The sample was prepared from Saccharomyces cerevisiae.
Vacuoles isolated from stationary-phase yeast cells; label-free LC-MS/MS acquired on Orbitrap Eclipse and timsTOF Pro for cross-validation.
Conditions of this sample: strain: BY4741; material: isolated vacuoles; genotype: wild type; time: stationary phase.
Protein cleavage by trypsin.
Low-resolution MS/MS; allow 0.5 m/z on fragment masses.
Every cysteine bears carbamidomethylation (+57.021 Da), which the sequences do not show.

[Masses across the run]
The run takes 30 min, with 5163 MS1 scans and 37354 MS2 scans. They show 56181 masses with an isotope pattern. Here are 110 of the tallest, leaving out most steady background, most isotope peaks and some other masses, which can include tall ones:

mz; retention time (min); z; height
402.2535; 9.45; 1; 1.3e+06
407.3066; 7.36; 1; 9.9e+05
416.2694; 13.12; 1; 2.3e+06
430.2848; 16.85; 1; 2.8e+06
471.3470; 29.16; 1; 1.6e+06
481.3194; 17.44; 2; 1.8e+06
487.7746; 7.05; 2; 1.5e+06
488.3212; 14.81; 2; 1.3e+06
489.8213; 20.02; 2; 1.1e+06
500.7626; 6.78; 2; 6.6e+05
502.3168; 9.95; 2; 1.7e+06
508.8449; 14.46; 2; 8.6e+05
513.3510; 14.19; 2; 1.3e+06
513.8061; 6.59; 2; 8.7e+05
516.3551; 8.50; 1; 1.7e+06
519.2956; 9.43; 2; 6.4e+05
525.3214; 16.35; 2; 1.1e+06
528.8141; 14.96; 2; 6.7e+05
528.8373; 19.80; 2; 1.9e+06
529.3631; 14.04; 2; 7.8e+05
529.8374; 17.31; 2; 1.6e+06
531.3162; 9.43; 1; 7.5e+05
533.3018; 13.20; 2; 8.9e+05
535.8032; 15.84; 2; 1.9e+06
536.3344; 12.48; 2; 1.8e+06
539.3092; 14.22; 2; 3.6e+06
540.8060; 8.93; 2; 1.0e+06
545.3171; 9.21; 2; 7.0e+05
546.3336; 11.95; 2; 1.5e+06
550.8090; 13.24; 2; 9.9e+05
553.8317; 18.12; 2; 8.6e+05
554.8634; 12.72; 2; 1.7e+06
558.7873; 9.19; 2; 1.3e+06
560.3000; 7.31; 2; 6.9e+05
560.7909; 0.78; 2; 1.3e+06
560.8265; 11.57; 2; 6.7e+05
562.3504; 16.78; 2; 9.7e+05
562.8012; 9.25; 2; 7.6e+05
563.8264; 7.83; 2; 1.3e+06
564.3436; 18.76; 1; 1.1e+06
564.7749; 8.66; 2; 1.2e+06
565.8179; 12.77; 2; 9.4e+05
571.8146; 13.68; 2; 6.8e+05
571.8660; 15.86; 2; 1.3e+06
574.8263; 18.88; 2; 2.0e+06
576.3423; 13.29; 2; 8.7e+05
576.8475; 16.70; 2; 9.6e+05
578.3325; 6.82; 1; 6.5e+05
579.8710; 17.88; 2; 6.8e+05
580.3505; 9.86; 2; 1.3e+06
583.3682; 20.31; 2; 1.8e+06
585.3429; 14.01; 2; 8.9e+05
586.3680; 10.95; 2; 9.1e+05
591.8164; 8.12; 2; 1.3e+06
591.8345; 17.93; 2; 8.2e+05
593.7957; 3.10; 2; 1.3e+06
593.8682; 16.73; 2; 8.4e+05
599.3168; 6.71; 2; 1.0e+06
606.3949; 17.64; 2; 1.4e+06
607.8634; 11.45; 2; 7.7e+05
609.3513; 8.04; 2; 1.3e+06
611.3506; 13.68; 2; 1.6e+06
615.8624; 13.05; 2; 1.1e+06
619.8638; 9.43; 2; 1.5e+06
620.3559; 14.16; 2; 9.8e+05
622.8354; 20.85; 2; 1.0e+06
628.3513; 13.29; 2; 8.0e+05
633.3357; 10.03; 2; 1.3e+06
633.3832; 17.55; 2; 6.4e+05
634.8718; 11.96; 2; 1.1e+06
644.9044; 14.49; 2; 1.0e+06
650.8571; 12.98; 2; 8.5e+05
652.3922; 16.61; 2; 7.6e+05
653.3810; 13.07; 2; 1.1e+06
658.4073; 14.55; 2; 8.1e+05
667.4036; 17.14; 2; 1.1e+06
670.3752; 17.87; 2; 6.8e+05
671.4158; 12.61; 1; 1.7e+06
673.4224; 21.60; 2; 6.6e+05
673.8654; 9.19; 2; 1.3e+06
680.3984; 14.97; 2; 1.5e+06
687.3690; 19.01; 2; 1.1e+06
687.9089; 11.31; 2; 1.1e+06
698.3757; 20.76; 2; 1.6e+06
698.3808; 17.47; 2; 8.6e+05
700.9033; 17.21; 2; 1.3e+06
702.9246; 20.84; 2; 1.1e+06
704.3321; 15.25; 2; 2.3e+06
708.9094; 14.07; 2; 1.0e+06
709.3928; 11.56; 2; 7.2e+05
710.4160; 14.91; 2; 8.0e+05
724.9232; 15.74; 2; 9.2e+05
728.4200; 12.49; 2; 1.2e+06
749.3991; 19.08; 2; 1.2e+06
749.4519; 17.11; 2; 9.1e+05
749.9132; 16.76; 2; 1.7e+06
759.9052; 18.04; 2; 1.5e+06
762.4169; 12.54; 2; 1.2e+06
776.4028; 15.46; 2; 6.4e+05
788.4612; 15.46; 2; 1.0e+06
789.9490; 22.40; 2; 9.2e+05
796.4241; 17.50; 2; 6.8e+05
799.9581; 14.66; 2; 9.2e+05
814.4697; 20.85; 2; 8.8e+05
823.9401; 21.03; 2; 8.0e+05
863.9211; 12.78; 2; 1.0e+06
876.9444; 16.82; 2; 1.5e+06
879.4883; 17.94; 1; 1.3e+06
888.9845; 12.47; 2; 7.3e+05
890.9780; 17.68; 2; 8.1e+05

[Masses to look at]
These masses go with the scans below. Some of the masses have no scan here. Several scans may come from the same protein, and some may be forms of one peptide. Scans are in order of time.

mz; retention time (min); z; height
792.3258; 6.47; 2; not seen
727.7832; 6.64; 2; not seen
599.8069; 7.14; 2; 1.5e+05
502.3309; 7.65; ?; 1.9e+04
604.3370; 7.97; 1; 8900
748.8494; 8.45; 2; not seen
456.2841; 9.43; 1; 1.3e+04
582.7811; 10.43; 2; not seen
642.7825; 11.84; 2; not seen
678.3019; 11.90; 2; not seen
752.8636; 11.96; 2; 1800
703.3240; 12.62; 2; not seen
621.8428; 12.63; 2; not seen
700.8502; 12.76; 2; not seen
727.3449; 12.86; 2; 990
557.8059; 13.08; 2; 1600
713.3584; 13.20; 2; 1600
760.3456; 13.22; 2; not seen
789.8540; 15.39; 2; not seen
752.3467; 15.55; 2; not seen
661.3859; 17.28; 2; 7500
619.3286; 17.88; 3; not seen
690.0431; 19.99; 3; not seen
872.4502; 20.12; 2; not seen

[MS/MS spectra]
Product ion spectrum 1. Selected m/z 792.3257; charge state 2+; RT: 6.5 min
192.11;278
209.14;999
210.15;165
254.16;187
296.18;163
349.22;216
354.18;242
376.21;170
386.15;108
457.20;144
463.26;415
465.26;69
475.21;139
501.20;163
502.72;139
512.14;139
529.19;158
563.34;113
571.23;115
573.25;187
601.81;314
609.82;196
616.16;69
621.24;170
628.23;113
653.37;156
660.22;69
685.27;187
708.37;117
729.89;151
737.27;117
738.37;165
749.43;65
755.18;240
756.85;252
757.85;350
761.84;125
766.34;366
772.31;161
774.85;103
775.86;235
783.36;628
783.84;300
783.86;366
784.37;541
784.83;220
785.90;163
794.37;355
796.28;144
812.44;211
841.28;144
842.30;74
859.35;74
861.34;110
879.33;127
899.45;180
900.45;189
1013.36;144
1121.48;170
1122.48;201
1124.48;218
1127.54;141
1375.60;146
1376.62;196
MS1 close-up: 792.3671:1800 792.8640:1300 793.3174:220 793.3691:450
Interpretation: AHSCN(deam)NSSYVDSNK (prob. 95%)
Peak annotations:
b2 209.14
precursor-18^2+ 783.36
y4 463.26
y13^2+ 756.85
b7-17 755.18
y7 812.44
b6 685.27
y8 899.45
b10 1121.48
b3 296.18
b7 772.31
y12 1375.60
b8-18 841.28
y9 1013.36
y6-17 708.37
b5 571.23
b8 859.35

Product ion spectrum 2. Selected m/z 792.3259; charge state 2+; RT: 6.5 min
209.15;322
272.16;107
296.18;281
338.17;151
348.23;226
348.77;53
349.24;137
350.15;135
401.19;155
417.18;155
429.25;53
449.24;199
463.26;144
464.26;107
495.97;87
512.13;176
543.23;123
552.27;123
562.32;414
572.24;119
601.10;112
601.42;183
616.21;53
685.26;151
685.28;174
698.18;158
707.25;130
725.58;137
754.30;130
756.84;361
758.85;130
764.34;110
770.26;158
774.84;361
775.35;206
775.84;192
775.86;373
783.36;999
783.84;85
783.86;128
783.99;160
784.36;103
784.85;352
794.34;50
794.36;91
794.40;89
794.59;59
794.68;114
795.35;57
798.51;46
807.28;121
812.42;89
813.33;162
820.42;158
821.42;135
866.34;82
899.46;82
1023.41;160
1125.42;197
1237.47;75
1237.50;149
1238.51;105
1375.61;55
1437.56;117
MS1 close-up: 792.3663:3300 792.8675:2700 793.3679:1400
Same precursor as scan 1 and at about the same time. A modification may sit on another residue here, which would move the fragments between the two sites. Shared peaks include scan 1's b2, b3, b6, y4, y7, y8, y12 and y13^2+.
Interpretation: AHSCNN(deam)SSYVDSNK (prob. 65%) / AHSCN(deam)NSSYVDSNK (prob. 35%)
Same sequence; the site is what is uncertain.
Peak annotations under the best match:
precursor-18^2+ 783.36
y5 562.32
y13^2+ 756.84
b2 209.15
b3 296.18
y3 348.23
b6 685.28
y4 463.26
b7-18 754.30
b5-18 552.27
b13 1437.56
y7-18 794.36
y7 812.42
y8 899.46
y12 1375.61

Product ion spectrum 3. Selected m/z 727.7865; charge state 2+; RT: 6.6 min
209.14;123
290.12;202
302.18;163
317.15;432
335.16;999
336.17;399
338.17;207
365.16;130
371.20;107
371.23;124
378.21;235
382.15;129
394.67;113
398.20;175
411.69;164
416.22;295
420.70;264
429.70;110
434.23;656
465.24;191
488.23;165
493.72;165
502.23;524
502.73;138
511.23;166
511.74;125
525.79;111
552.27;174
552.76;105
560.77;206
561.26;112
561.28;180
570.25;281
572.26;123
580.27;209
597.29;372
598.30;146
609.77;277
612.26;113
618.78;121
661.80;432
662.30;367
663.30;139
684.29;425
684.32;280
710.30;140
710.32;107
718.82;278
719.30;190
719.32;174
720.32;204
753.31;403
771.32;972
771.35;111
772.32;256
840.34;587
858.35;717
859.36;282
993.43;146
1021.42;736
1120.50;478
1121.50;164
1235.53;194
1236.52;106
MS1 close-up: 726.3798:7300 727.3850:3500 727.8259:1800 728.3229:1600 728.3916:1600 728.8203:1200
Interpretation: AHSCNNSSYVDSN (prob. 90%)
Peak annotations:
y3 335.16
y7 771.32
b9 1021.42
b8 858.35
y4 434.23
b8-18 840.34
b10 1120.50
y3-18 317.15
b12^2+ 661.80
y6 684.29
b7-18 753.31
y5 597.29
y4-18 416.22
b8 13C 859.36
b5 570.25
precursor-18^2+ 718.82
y5-17 580.27
b10^2+ 560.77
b11 1235.53
b5-18 552.27
b9^2+ 511.23
b10 13C 1121.50
y5 13C 598.30
a9 993.43
b2 209.14
b8^2+ 429.70
b11 13C 1236.52

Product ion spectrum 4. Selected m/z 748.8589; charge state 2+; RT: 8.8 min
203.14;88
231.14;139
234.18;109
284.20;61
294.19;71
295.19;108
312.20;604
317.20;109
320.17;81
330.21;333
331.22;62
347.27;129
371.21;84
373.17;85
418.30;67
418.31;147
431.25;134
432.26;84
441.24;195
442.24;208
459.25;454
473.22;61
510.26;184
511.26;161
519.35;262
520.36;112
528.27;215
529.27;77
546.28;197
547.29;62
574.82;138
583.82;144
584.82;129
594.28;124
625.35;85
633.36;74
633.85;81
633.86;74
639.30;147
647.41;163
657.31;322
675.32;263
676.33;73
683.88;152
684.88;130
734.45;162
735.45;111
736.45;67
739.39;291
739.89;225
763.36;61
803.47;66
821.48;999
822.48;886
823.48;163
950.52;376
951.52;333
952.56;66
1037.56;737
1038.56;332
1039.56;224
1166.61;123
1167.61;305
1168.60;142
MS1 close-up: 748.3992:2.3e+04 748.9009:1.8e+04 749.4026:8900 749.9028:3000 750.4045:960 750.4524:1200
Interpretation: TEDIPEHWKEGR (prob. 60%)
Peak annotations:
b4 459.25
y8 1038.56
y5 675.32
precursor-18^2+ 739.89
y8 13C 1039.56
a5 528.27
b4-18 441.24
b2 231.14
a4 431.25
a2 203.14
y10^2+ 633.86
b10^2+ 633.36
y5 13C 676.33

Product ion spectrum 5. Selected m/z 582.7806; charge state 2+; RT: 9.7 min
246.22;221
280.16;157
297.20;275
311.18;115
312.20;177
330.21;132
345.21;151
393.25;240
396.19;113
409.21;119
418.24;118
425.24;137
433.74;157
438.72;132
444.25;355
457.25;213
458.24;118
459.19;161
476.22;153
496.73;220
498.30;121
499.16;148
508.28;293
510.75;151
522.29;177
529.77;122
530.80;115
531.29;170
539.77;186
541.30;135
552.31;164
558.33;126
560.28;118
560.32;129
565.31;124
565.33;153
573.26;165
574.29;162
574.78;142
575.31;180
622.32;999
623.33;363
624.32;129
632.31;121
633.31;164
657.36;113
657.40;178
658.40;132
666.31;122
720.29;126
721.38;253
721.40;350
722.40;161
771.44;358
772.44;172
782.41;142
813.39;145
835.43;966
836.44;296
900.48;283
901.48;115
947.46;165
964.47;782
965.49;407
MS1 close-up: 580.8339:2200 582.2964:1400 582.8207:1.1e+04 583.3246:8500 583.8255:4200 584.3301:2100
Interpretation: SLENVNDM(ox)VK (prob. 99%)
Peak annotations:
y5 622.32
y7 835.43
y8 964.47
y8 13C 965.49
y5 13C 623.33
b4 444.25
y6 721.40
y7 13C 836.44
y4 508.28
y3 393.25
y2 246.22
b6 657.40
b3-18 312.20
y8-17 947.46
y6 13C 722.40
b3 330.21
y7^2+ 418.24

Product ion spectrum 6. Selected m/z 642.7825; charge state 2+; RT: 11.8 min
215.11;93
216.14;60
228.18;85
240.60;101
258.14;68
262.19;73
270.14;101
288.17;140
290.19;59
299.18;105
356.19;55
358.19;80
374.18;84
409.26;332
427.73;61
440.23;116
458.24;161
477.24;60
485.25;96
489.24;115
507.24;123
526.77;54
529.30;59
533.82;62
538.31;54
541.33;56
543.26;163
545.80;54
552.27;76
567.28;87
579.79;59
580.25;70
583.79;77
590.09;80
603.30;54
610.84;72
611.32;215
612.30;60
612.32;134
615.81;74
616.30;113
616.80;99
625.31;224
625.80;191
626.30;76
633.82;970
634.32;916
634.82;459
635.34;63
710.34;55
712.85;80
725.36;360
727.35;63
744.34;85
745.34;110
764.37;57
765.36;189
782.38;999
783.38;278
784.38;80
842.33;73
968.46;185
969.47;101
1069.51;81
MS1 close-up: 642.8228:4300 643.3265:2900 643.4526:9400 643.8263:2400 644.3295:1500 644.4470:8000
Interpretation: QSTWGNSDFSR (prob. 99%)
Peak annotations:
y7 782.38
precursor-18^2+ 633.82
y6 725.36
y3 409.26
y7 13C 783.38
y5 611.32
y7-17 765.36
y8 968.46
b5-17 543.26
y4-17 507.24
b3-18 299.18
y8 13C 969.47
b4-18 485.25
b7-17 744.34
y9 1069.51
y2 262.19
b2 216.14
y5 13C 612.30
y7-18 764.37

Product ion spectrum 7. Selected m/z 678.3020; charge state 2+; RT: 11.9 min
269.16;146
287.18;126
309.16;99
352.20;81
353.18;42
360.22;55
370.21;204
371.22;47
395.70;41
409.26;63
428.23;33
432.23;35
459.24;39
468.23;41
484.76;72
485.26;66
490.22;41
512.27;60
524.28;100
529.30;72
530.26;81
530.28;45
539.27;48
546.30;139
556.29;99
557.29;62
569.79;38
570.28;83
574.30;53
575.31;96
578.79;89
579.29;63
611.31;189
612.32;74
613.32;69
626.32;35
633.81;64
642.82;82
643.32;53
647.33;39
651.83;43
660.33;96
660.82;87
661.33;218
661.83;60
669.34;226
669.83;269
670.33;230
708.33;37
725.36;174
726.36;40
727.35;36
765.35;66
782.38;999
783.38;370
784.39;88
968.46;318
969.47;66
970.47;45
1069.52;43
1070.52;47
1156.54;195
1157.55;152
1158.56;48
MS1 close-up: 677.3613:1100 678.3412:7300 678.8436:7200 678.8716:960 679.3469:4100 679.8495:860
Compared with scan 6, this peptide measures about 71.04 Da heavier. Shared peaks include that scan's y3, y5, y6, y7, y8 and y9. Shifted by that mass: that scan's b2 to 287.18 (b3 here).
Interpretation: AQSTWGNSDFSR (prob. 99%)
Peak annotations:
y7 782.38
y7 13C 783.38
y8 968.46
precursor-18^2+ 669.34
b4-18 370.21
y10 1156.54
y5 611.31
y6 725.36
y10 13C 1157.55
b3-18 269.16
a5 546.30
b3 287.18
y4 524.28
b5-18 556.29
y10^2+ 578.79
y11^2+ 642.82
y5 13C 612.32
y8^2+ 484.76
y7-17 765.35
y8 13C 969.47
y3 409.26
a4 360.22
b5 574.30
y9 1069.52
y6 13C 726.36
y6-17 708.33

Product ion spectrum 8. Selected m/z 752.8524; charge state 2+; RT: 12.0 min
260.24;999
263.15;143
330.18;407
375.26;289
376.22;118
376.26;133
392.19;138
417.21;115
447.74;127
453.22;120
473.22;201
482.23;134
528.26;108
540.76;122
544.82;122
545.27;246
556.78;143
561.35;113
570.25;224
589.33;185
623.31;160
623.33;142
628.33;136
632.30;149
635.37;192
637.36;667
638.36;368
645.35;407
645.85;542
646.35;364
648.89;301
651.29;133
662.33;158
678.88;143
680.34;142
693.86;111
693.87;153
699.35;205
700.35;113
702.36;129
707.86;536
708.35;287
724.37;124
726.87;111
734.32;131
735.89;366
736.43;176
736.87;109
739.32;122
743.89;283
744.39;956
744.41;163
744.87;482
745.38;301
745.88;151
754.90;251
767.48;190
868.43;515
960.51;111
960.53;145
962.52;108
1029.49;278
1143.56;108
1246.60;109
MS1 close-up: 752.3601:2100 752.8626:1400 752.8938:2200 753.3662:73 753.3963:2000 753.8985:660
Interpretation: TNNSQSHVFDDLK (prob. 99%)
Peak annotations:
y2 260.24
y5 637.36
b8 868.43
b3 330.18
y11^2+ 645.35
y5 13C 638.36
y3 375.26
precursor-18^2+ 743.89
b5 545.27
y4-17 473.22
y6 736.43
b6 632.30
y8 960.53
y12^2+ 702.36
y9^2+ 544.82
b4 417.21
b5-17 528.26

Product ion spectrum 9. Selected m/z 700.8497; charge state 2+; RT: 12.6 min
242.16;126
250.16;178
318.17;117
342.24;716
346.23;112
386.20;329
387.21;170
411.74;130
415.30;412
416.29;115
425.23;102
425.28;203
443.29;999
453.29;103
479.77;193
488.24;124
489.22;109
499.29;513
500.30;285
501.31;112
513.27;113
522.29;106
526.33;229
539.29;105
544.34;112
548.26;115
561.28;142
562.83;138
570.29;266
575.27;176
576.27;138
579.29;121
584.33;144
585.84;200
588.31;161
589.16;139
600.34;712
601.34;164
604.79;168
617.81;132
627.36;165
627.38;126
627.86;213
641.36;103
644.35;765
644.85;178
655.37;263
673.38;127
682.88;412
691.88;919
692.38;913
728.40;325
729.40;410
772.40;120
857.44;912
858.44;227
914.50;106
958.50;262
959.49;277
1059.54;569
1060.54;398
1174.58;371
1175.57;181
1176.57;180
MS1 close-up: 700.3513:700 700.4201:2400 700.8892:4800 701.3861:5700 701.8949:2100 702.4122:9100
Interpretation: ILDTTEQTLHTE (prob. 99%)
Peak annotations:
b4 443.29
precursor-18^2+ 691.88
y7 857.44
y11^2+ 644.35
b3 342.24
y5 600.34
y9 1059.54
y4 499.29
a4 415.30
y9 13C 1060.54
y10 1174.58
y3 386.20
y6 728.40
b6-18 655.37
y8 958.50
b5-18 526.33
y7 13C 858.44
b4-18 425.28
y8^2+ 479.77
y10 13C 1175.57
y5 13C 601.34
b6 673.38
b5 544.34

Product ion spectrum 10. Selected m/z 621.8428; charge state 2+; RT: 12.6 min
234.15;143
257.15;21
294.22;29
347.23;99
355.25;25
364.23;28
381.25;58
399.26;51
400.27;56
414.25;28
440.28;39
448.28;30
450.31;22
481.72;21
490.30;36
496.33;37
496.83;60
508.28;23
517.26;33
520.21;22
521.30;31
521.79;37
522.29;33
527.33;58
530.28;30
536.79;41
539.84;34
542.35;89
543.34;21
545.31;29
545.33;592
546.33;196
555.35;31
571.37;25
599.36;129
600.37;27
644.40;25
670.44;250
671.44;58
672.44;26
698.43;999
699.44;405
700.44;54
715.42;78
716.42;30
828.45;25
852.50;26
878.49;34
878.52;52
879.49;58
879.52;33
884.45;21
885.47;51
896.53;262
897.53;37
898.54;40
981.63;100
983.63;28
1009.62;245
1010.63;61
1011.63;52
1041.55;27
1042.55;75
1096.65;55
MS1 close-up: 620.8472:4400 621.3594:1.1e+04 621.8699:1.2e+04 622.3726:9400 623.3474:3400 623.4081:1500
Interpretation: RTGQVGVPTISQ (prob. 98%)
Peak annotations:
b7 698.43
y5 545.33
b7 13C 699.44
b9 896.53
a7 670.44
b10 1009.62
y5 13C 546.33
y2 234.15
b6 599.36
a10 981.63
y3 347.23
b5 542.35
b10 13C 1010.63
y5-18 527.33
b9-17 879.49
b11 1096.65
b9-18 878.52
b9 13C 897.53
y4 448.28
b6 13C 600.37
y6 644.40
a6 571.37
b5 13C 543.34

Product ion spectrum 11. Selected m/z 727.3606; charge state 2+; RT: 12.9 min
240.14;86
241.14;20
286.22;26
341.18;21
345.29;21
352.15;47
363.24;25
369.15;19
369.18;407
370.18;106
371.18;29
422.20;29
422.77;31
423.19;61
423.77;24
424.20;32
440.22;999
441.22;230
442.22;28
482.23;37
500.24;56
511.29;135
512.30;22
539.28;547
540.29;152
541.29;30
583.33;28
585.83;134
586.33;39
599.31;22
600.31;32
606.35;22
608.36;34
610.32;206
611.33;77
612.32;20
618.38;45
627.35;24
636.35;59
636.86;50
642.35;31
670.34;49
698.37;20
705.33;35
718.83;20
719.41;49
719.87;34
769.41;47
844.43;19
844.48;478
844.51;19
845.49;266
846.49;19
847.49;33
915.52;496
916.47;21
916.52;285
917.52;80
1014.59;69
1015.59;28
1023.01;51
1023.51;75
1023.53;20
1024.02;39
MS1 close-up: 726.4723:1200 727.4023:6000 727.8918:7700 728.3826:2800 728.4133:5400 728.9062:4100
Interpretation: unassigned

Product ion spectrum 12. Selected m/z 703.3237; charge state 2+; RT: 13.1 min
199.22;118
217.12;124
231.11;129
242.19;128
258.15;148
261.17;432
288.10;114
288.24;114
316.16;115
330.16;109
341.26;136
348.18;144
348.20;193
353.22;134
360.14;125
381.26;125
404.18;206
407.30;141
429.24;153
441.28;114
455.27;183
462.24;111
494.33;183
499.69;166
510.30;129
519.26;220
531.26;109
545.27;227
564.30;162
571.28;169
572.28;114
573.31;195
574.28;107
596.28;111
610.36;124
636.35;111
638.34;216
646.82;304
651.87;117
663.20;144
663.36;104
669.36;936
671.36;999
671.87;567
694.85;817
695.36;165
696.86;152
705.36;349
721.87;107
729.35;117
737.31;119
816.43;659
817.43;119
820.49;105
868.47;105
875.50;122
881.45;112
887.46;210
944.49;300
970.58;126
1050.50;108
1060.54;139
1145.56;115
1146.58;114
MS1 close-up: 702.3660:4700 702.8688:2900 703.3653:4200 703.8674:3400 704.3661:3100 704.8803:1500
Interpretation: M(ox)ISNGAFGSGSFSK (prob. 99%)
Peak annotations:
y7 669.36
y8 816.43
b2 261.17
y10 944.49
b5 519.26
y9 887.46
b6-17 573.31
b3 348.20
y3 381.26
y2-17 217.12
b7 737.31
y8 13C 817.43
y12 1145.56
b9 881.45
b4 462.24
b3-18 330.16

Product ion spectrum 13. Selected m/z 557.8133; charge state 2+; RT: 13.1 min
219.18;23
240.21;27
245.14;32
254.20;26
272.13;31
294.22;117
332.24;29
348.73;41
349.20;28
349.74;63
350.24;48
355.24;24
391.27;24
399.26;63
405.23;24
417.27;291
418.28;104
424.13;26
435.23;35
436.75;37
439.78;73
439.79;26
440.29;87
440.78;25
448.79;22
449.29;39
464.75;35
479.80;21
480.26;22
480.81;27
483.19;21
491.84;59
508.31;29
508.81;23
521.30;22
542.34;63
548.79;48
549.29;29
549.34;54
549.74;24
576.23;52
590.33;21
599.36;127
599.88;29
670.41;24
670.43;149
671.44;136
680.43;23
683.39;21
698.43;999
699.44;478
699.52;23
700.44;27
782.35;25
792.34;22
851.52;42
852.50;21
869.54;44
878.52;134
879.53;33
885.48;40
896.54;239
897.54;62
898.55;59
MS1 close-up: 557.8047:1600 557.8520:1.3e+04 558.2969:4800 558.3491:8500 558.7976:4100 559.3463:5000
Compared with scan 10, the neutral mass is about 128.06 Da lighter. The peaks in common include that scan's b5, b6, b7 and b9. Moved by the same mass: scan 10's y3 to 219.18 (y2 here), y5 to 417.27 (y4 here).
Interpretation: RTGQVGVPTIS (prob. 60%)
Peak annotations:
b7 698.43
b7 13C 699.44
y4 417.27
b9 896.54
a7 670.43
b9-18 878.52
b6 599.36
y4 13C 418.28
y4-18 399.26
b5 542.34
b9 13C 897.54
b2-18 240.21
y2 219.18
b7-18 680.43

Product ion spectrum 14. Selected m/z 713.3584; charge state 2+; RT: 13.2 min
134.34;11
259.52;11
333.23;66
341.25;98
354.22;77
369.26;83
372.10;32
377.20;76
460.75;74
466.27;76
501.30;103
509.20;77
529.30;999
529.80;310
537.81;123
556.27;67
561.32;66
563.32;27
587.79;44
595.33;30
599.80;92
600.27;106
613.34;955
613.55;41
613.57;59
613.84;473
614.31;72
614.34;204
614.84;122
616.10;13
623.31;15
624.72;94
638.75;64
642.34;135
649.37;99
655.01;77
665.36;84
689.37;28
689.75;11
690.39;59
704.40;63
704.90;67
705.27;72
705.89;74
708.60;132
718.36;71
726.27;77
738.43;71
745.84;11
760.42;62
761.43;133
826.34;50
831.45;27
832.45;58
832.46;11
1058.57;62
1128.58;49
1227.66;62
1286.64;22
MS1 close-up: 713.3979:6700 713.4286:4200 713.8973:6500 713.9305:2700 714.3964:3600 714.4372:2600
Interpretation: SLPAPEAAQNNWK (prob. 99%)
Peak annotations:
y9^2+ 529.30
y11^2+ 613.34
a4 341.25
b4 369.26
b5 466.27
y2 333.23
y4 561.32
precursor-18^2+ 704.40
y6 760.42
y10 1128.58
b6 595.33
y5 689.37
y7 831.45

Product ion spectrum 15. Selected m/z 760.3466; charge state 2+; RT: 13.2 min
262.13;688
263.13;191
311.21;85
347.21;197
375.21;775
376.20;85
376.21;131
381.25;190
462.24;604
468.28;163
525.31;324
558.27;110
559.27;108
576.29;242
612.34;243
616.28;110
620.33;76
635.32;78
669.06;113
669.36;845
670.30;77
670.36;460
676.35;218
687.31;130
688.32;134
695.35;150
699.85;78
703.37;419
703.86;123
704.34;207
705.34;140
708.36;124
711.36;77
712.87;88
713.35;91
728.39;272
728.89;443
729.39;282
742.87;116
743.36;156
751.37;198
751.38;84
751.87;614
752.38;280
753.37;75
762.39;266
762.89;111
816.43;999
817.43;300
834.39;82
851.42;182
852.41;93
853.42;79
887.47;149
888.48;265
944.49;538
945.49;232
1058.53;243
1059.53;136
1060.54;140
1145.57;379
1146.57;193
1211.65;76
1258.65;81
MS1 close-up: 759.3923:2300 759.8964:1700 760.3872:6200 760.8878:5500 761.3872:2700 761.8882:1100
Relative to scan 12, the neutral mass is about 114.05 Da heavier. Recurring here: scan 12's y3, y7, y8, y9, y10 and y12. Moved by the same mass: scan 12's b2 to 375.21 (b3 here), b3 to 462.24 (b4 here), b4 to 576.29 (b5 here), b7 to 851.42 (b8 here).
Interpretation: NM(ox)ISNGAFGSGSFSK (prob. 99%)
Peak annotations:
y8 816.43
y7 669.36
b3 375.21
b2 262.13
b4 462.24
y10 944.49
y14^2+ 703.37
y12 1145.57
y5 525.31
y8 13C 817.43
y6 612.34
y11 1058.53
b5 576.29
y10 13C 945.49
a7 676.35
precursor-18^2+ 751.37
a3 347.21
y12 13C 1146.57
y3 381.25
b8 851.42
y4 468.28
y9 887.47
y11 13C 1059.53
b7-17 687.31
b5-18 558.27
b6-17 616.28
b8 13C 852.41
b3 13C 376.20
b8-17 834.39
y13 1258.65
y7 13C 670.30

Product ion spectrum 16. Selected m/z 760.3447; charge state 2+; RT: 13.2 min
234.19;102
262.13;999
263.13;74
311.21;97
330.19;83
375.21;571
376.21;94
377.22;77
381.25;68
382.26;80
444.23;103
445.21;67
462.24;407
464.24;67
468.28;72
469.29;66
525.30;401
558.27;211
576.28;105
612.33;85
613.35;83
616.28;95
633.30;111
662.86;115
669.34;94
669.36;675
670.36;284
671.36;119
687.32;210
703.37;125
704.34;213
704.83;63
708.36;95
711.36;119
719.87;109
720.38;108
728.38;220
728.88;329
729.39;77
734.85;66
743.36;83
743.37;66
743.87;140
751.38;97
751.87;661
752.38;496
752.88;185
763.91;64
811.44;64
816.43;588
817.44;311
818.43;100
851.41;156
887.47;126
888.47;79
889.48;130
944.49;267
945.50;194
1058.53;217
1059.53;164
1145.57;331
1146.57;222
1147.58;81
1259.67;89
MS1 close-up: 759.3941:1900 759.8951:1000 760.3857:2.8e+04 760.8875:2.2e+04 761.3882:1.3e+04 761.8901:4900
The same precursor as scan 15 and at about the same time. Shared peaks include that scan's y6, y7, y8, y9, y10, y11, y12 and y14^2+.
Interpretation: NM(ox)ISNGAFGSGSFSK (prob. 99%)
Peak annotations:
b2 262.13
y7 669.36
y8 816.43
b3 375.21
b4 462.24
y5 525.30
y12 1145.57
y8 13C 817.44
y7 13C 670.36
y10 944.49
y12 13C 1146.57
y11 1058.53
b7 704.34
b5-18 558.27
b7-17 687.32
y10 13C 945.50
y11 13C 1059.53
b8 851.41
y9 887.47
y14^2+ 703.37
b6 633.30
b5 576.28
b4-18 444.23
y2 234.19
precursor-18^2+ 751.38
b6-17 616.28
b3 13C 376.21
y6 612.33
y9 13C 888.47
y4 468.28
y3 381.25

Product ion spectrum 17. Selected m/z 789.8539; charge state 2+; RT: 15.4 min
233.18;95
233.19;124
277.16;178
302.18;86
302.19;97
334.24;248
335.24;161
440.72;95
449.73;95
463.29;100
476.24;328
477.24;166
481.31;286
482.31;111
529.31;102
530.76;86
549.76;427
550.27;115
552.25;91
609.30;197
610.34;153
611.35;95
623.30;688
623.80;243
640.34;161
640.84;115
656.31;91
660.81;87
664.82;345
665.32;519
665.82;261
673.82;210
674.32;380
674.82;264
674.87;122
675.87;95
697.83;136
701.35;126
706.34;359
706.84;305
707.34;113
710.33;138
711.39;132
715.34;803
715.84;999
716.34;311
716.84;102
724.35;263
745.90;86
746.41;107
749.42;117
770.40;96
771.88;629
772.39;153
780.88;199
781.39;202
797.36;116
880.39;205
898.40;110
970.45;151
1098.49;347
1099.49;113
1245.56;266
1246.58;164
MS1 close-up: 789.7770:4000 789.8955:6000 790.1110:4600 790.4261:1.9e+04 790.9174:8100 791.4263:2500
Interpretation: NHADGGASSTAEFTTL (prob. 99%)
Peak annotations:
b7 623.30
b12^2+ 549.76
b12 1098.49
y4 481.31
b13 1245.56
y3 334.24
b10-18 880.39
precursor-18^2+ 780.88
b13 13C 1246.58
y5 610.34
b8 710.33
y2 233.19
b9 797.36
b12 13C 1099.49
y4 13C 482.31
b10 898.40
y4-18 463.29
b6 552.25

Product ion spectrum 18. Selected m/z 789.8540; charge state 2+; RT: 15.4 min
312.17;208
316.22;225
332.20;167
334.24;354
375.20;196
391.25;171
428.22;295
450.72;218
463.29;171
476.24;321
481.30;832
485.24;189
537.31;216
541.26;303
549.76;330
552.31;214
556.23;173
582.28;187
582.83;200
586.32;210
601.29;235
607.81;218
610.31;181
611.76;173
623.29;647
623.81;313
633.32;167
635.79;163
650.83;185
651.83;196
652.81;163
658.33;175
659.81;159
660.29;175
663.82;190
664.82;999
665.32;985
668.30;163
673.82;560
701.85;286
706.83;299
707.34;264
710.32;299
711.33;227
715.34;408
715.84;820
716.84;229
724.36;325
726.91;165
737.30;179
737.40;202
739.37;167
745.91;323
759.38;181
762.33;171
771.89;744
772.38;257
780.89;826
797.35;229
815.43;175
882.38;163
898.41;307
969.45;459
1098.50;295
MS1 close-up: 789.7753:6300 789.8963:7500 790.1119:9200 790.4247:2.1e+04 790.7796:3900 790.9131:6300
The same precursor as scan 17 and at about the same time. The peaks in common include scan 17's b8, b9, b10, b12, b12^2+, y3, y4 and y5.
Interpretation: NHADGGASSTAEFTTL (prob. 99%)
Peak annotations:
y4 481.30
precursor-18^2+ 780.89
b7 623.29
b14^2+ 673.82
b11 969.45
y3 334.24
b12^2+ 549.76
b10 898.41
b8 710.32
b12 1098.50
b9 797.35
y3-18 316.22
b6 552.31
y5 610.31
y4-18 463.29

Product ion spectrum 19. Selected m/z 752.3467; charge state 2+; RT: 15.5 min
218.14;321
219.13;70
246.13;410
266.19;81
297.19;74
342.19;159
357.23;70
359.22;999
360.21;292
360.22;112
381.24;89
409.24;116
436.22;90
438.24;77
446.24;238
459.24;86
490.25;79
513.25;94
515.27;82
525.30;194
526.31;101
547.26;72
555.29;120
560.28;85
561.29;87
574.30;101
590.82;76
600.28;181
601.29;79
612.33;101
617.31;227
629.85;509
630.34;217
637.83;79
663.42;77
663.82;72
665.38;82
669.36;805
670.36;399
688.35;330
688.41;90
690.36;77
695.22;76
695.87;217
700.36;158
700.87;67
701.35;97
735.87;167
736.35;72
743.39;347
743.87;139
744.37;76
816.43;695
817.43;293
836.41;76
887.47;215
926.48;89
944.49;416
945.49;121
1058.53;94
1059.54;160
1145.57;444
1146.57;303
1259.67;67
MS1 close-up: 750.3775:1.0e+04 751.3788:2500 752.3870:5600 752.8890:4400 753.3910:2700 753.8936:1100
Relative to scan 16, this peptide measures about 16.00 Da lighter. The peaks in common include that scan's y5, y6, y7, y8, y9, y10, y11 and y12. Moved by the same mass: that scan's b2 to 246.13, b3 to 359.22, b4 to 446.24, b5 to 560.28, b6 to 617.31.
Interpretation: NMISNGAFGSGSFSK (prob. 99%)
Peak annotations:
b3 359.22
y7 669.36
y8 816.43
y13^2+ 629.85
y12 1145.57
y10 944.49
b2 246.13
y7 13C 670.36
precursor-18^2+ 743.39
b7 688.35
a2 218.14
y12 13C 1146.57
b3 13C 360.21
b4 446.24
b6 617.31
y9 887.47
y5 525.30
b6-17 600.28
b3-17 342.19
y10 13C 945.49
y6 612.33
y11 1058.53
y3 381.24
y10-18 926.48
b5 560.28
b6-17 13C 601.29
y14^2+ 695.22

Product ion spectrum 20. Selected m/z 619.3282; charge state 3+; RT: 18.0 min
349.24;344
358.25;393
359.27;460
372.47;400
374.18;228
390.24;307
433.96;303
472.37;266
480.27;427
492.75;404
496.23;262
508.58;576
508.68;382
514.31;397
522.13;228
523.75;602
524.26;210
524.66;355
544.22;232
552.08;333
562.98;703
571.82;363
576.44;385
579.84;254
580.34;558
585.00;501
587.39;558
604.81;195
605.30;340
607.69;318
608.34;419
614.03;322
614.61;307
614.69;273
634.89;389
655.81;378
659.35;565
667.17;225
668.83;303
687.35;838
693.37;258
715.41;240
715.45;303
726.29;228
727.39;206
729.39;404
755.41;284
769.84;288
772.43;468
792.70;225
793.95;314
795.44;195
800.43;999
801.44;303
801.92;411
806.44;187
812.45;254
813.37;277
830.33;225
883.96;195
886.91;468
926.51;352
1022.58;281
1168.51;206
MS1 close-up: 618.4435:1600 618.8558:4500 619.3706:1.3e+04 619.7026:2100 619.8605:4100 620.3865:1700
Interpretation: ASLHDYILNNQDLIAR (prob. 99%)
Peak annotations:
b7 800.43
b6 687.35
y5 587.39
y3 359.27
b9^2+ 514.31
y6 715.45
b7 13C 801.44
y4 472.37
y7-17 812.45
y11^2+ 667.17
b5 524.26
y15-18^2+ 883.96

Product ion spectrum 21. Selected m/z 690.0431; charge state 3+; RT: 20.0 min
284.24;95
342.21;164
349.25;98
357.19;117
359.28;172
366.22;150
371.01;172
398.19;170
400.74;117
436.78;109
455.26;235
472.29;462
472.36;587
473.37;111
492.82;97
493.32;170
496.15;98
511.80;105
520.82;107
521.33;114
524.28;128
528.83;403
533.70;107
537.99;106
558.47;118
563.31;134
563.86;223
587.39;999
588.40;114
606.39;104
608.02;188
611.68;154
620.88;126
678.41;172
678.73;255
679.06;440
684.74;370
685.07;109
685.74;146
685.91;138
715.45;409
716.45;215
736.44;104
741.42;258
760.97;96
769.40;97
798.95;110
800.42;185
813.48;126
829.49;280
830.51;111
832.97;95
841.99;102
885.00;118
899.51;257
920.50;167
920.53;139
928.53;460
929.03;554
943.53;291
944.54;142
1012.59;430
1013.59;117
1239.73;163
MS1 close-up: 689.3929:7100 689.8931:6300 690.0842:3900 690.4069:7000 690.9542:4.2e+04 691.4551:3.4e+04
Compared with scan 20, this peptide measures about 212.14 Da heavier. The peaks in common include that scan's y3, y4, y5 and y6. Shifted by that mass: that scan's b5 to 736.44 (b7 here), b6 to 899.51 (b8 here), b7 to 1012.59 (b9 here).
Interpretation: VLASLHDYILNNQDLIAR (prob. 99%)
Peak annotations:
y5 587.39
y4 472.36
y16^2+ 928.53
b9 1012.59
y6 715.45
y9^2+ 528.83
y8 943.53
y7 829.49
b13^2+ 741.42
b8 899.51
y6 13C 716.45
y3 359.28
y3-17 342.21
b11 1239.73
y8 13C 944.54
b10^2+ 563.31
b9 13C 1013.59
y5 13C 588.40
y4 13C 473.37
y7 13C 830.51
b14^2+ 798.95
b7 736.44
b3 284.24

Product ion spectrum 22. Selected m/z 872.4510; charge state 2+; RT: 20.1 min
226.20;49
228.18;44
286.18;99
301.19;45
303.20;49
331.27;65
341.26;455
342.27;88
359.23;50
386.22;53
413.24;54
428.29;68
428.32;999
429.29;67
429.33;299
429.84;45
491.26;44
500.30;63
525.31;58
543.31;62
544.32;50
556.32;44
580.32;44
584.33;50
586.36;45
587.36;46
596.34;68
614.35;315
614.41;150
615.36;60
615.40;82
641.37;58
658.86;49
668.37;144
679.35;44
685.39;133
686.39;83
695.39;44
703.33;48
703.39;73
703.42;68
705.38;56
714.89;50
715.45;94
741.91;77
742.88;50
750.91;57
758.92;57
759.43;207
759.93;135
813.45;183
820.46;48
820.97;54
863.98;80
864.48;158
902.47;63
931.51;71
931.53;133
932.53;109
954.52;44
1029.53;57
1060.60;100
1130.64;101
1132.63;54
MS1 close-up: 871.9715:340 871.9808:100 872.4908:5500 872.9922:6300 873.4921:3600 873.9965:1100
Interpretation: not identified

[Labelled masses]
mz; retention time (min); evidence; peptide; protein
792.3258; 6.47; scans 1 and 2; AHSCN(deam)NSSYVDSNK; NCE102
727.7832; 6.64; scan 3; AHSCNNSSYVDSN; NCE102
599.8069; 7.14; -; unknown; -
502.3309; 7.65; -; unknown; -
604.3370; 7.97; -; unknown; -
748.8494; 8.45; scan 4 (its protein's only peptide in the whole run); TEDIPEHWKEGR (uncertain); SUR1, if the peptide is right (rests on one peptide)
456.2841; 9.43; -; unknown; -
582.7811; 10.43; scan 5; SLENVNDM(ox)VK; STV1
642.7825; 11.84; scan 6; QSTWGNSDFSR; MSC7
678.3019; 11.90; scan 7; AQSTWGNSDFSR; MSC7
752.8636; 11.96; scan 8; TNNSQSHVFDDLK; ERO1
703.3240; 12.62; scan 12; M(ox)ISNGAFGSGSFSK; NCE102
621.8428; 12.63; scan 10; RTGQVGVPTISQ; NCE102
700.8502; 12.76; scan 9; ILDTTEQTLHTE; STV1
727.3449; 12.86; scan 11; unknown; -
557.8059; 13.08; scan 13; RTGQVGVPTIS (uncertain); NCE102, if the peptide is right
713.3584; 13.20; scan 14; SLPAPEAAQNNWK; MSC7
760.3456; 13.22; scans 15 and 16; NM(ox)ISNGAFGSGSFSK; NCE102
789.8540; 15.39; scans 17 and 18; NHADGGASSTAEFTTL; MNS1
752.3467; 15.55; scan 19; NMISNGAFGSGSFSK; NCE102
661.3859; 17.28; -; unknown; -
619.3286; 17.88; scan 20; ASLHDYILNNQDLIAR; MSC7
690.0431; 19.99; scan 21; VLASLHDYILNNQDLIAR; MSC7
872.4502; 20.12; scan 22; unknown; -

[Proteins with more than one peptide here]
- Scans 1, 2, 3, 10, 12, 15, 16 and 19: 5 peptides of Non-classical export protein 2 (NCE102, Q12207). These scans cover residues 95-108, 144-158 and 161-172 of its 173 residues. Scan 13 may belong here too.
- Scans 5 and 9: 2 peptides of V-type proton ATPase subunit a, Golgi isoform (STV1, P37296). These scans cover residues 112-121 and 335-346 of its 890 residues.
- Scans 6, 7, 14, 20 and 21: 5 peptides of Putative aldehyde dehydrogenase-like protein YHR039C (MSC7, P38694). These scans cover residues 82-94, 144-155 and 159-176 of its 644 residues.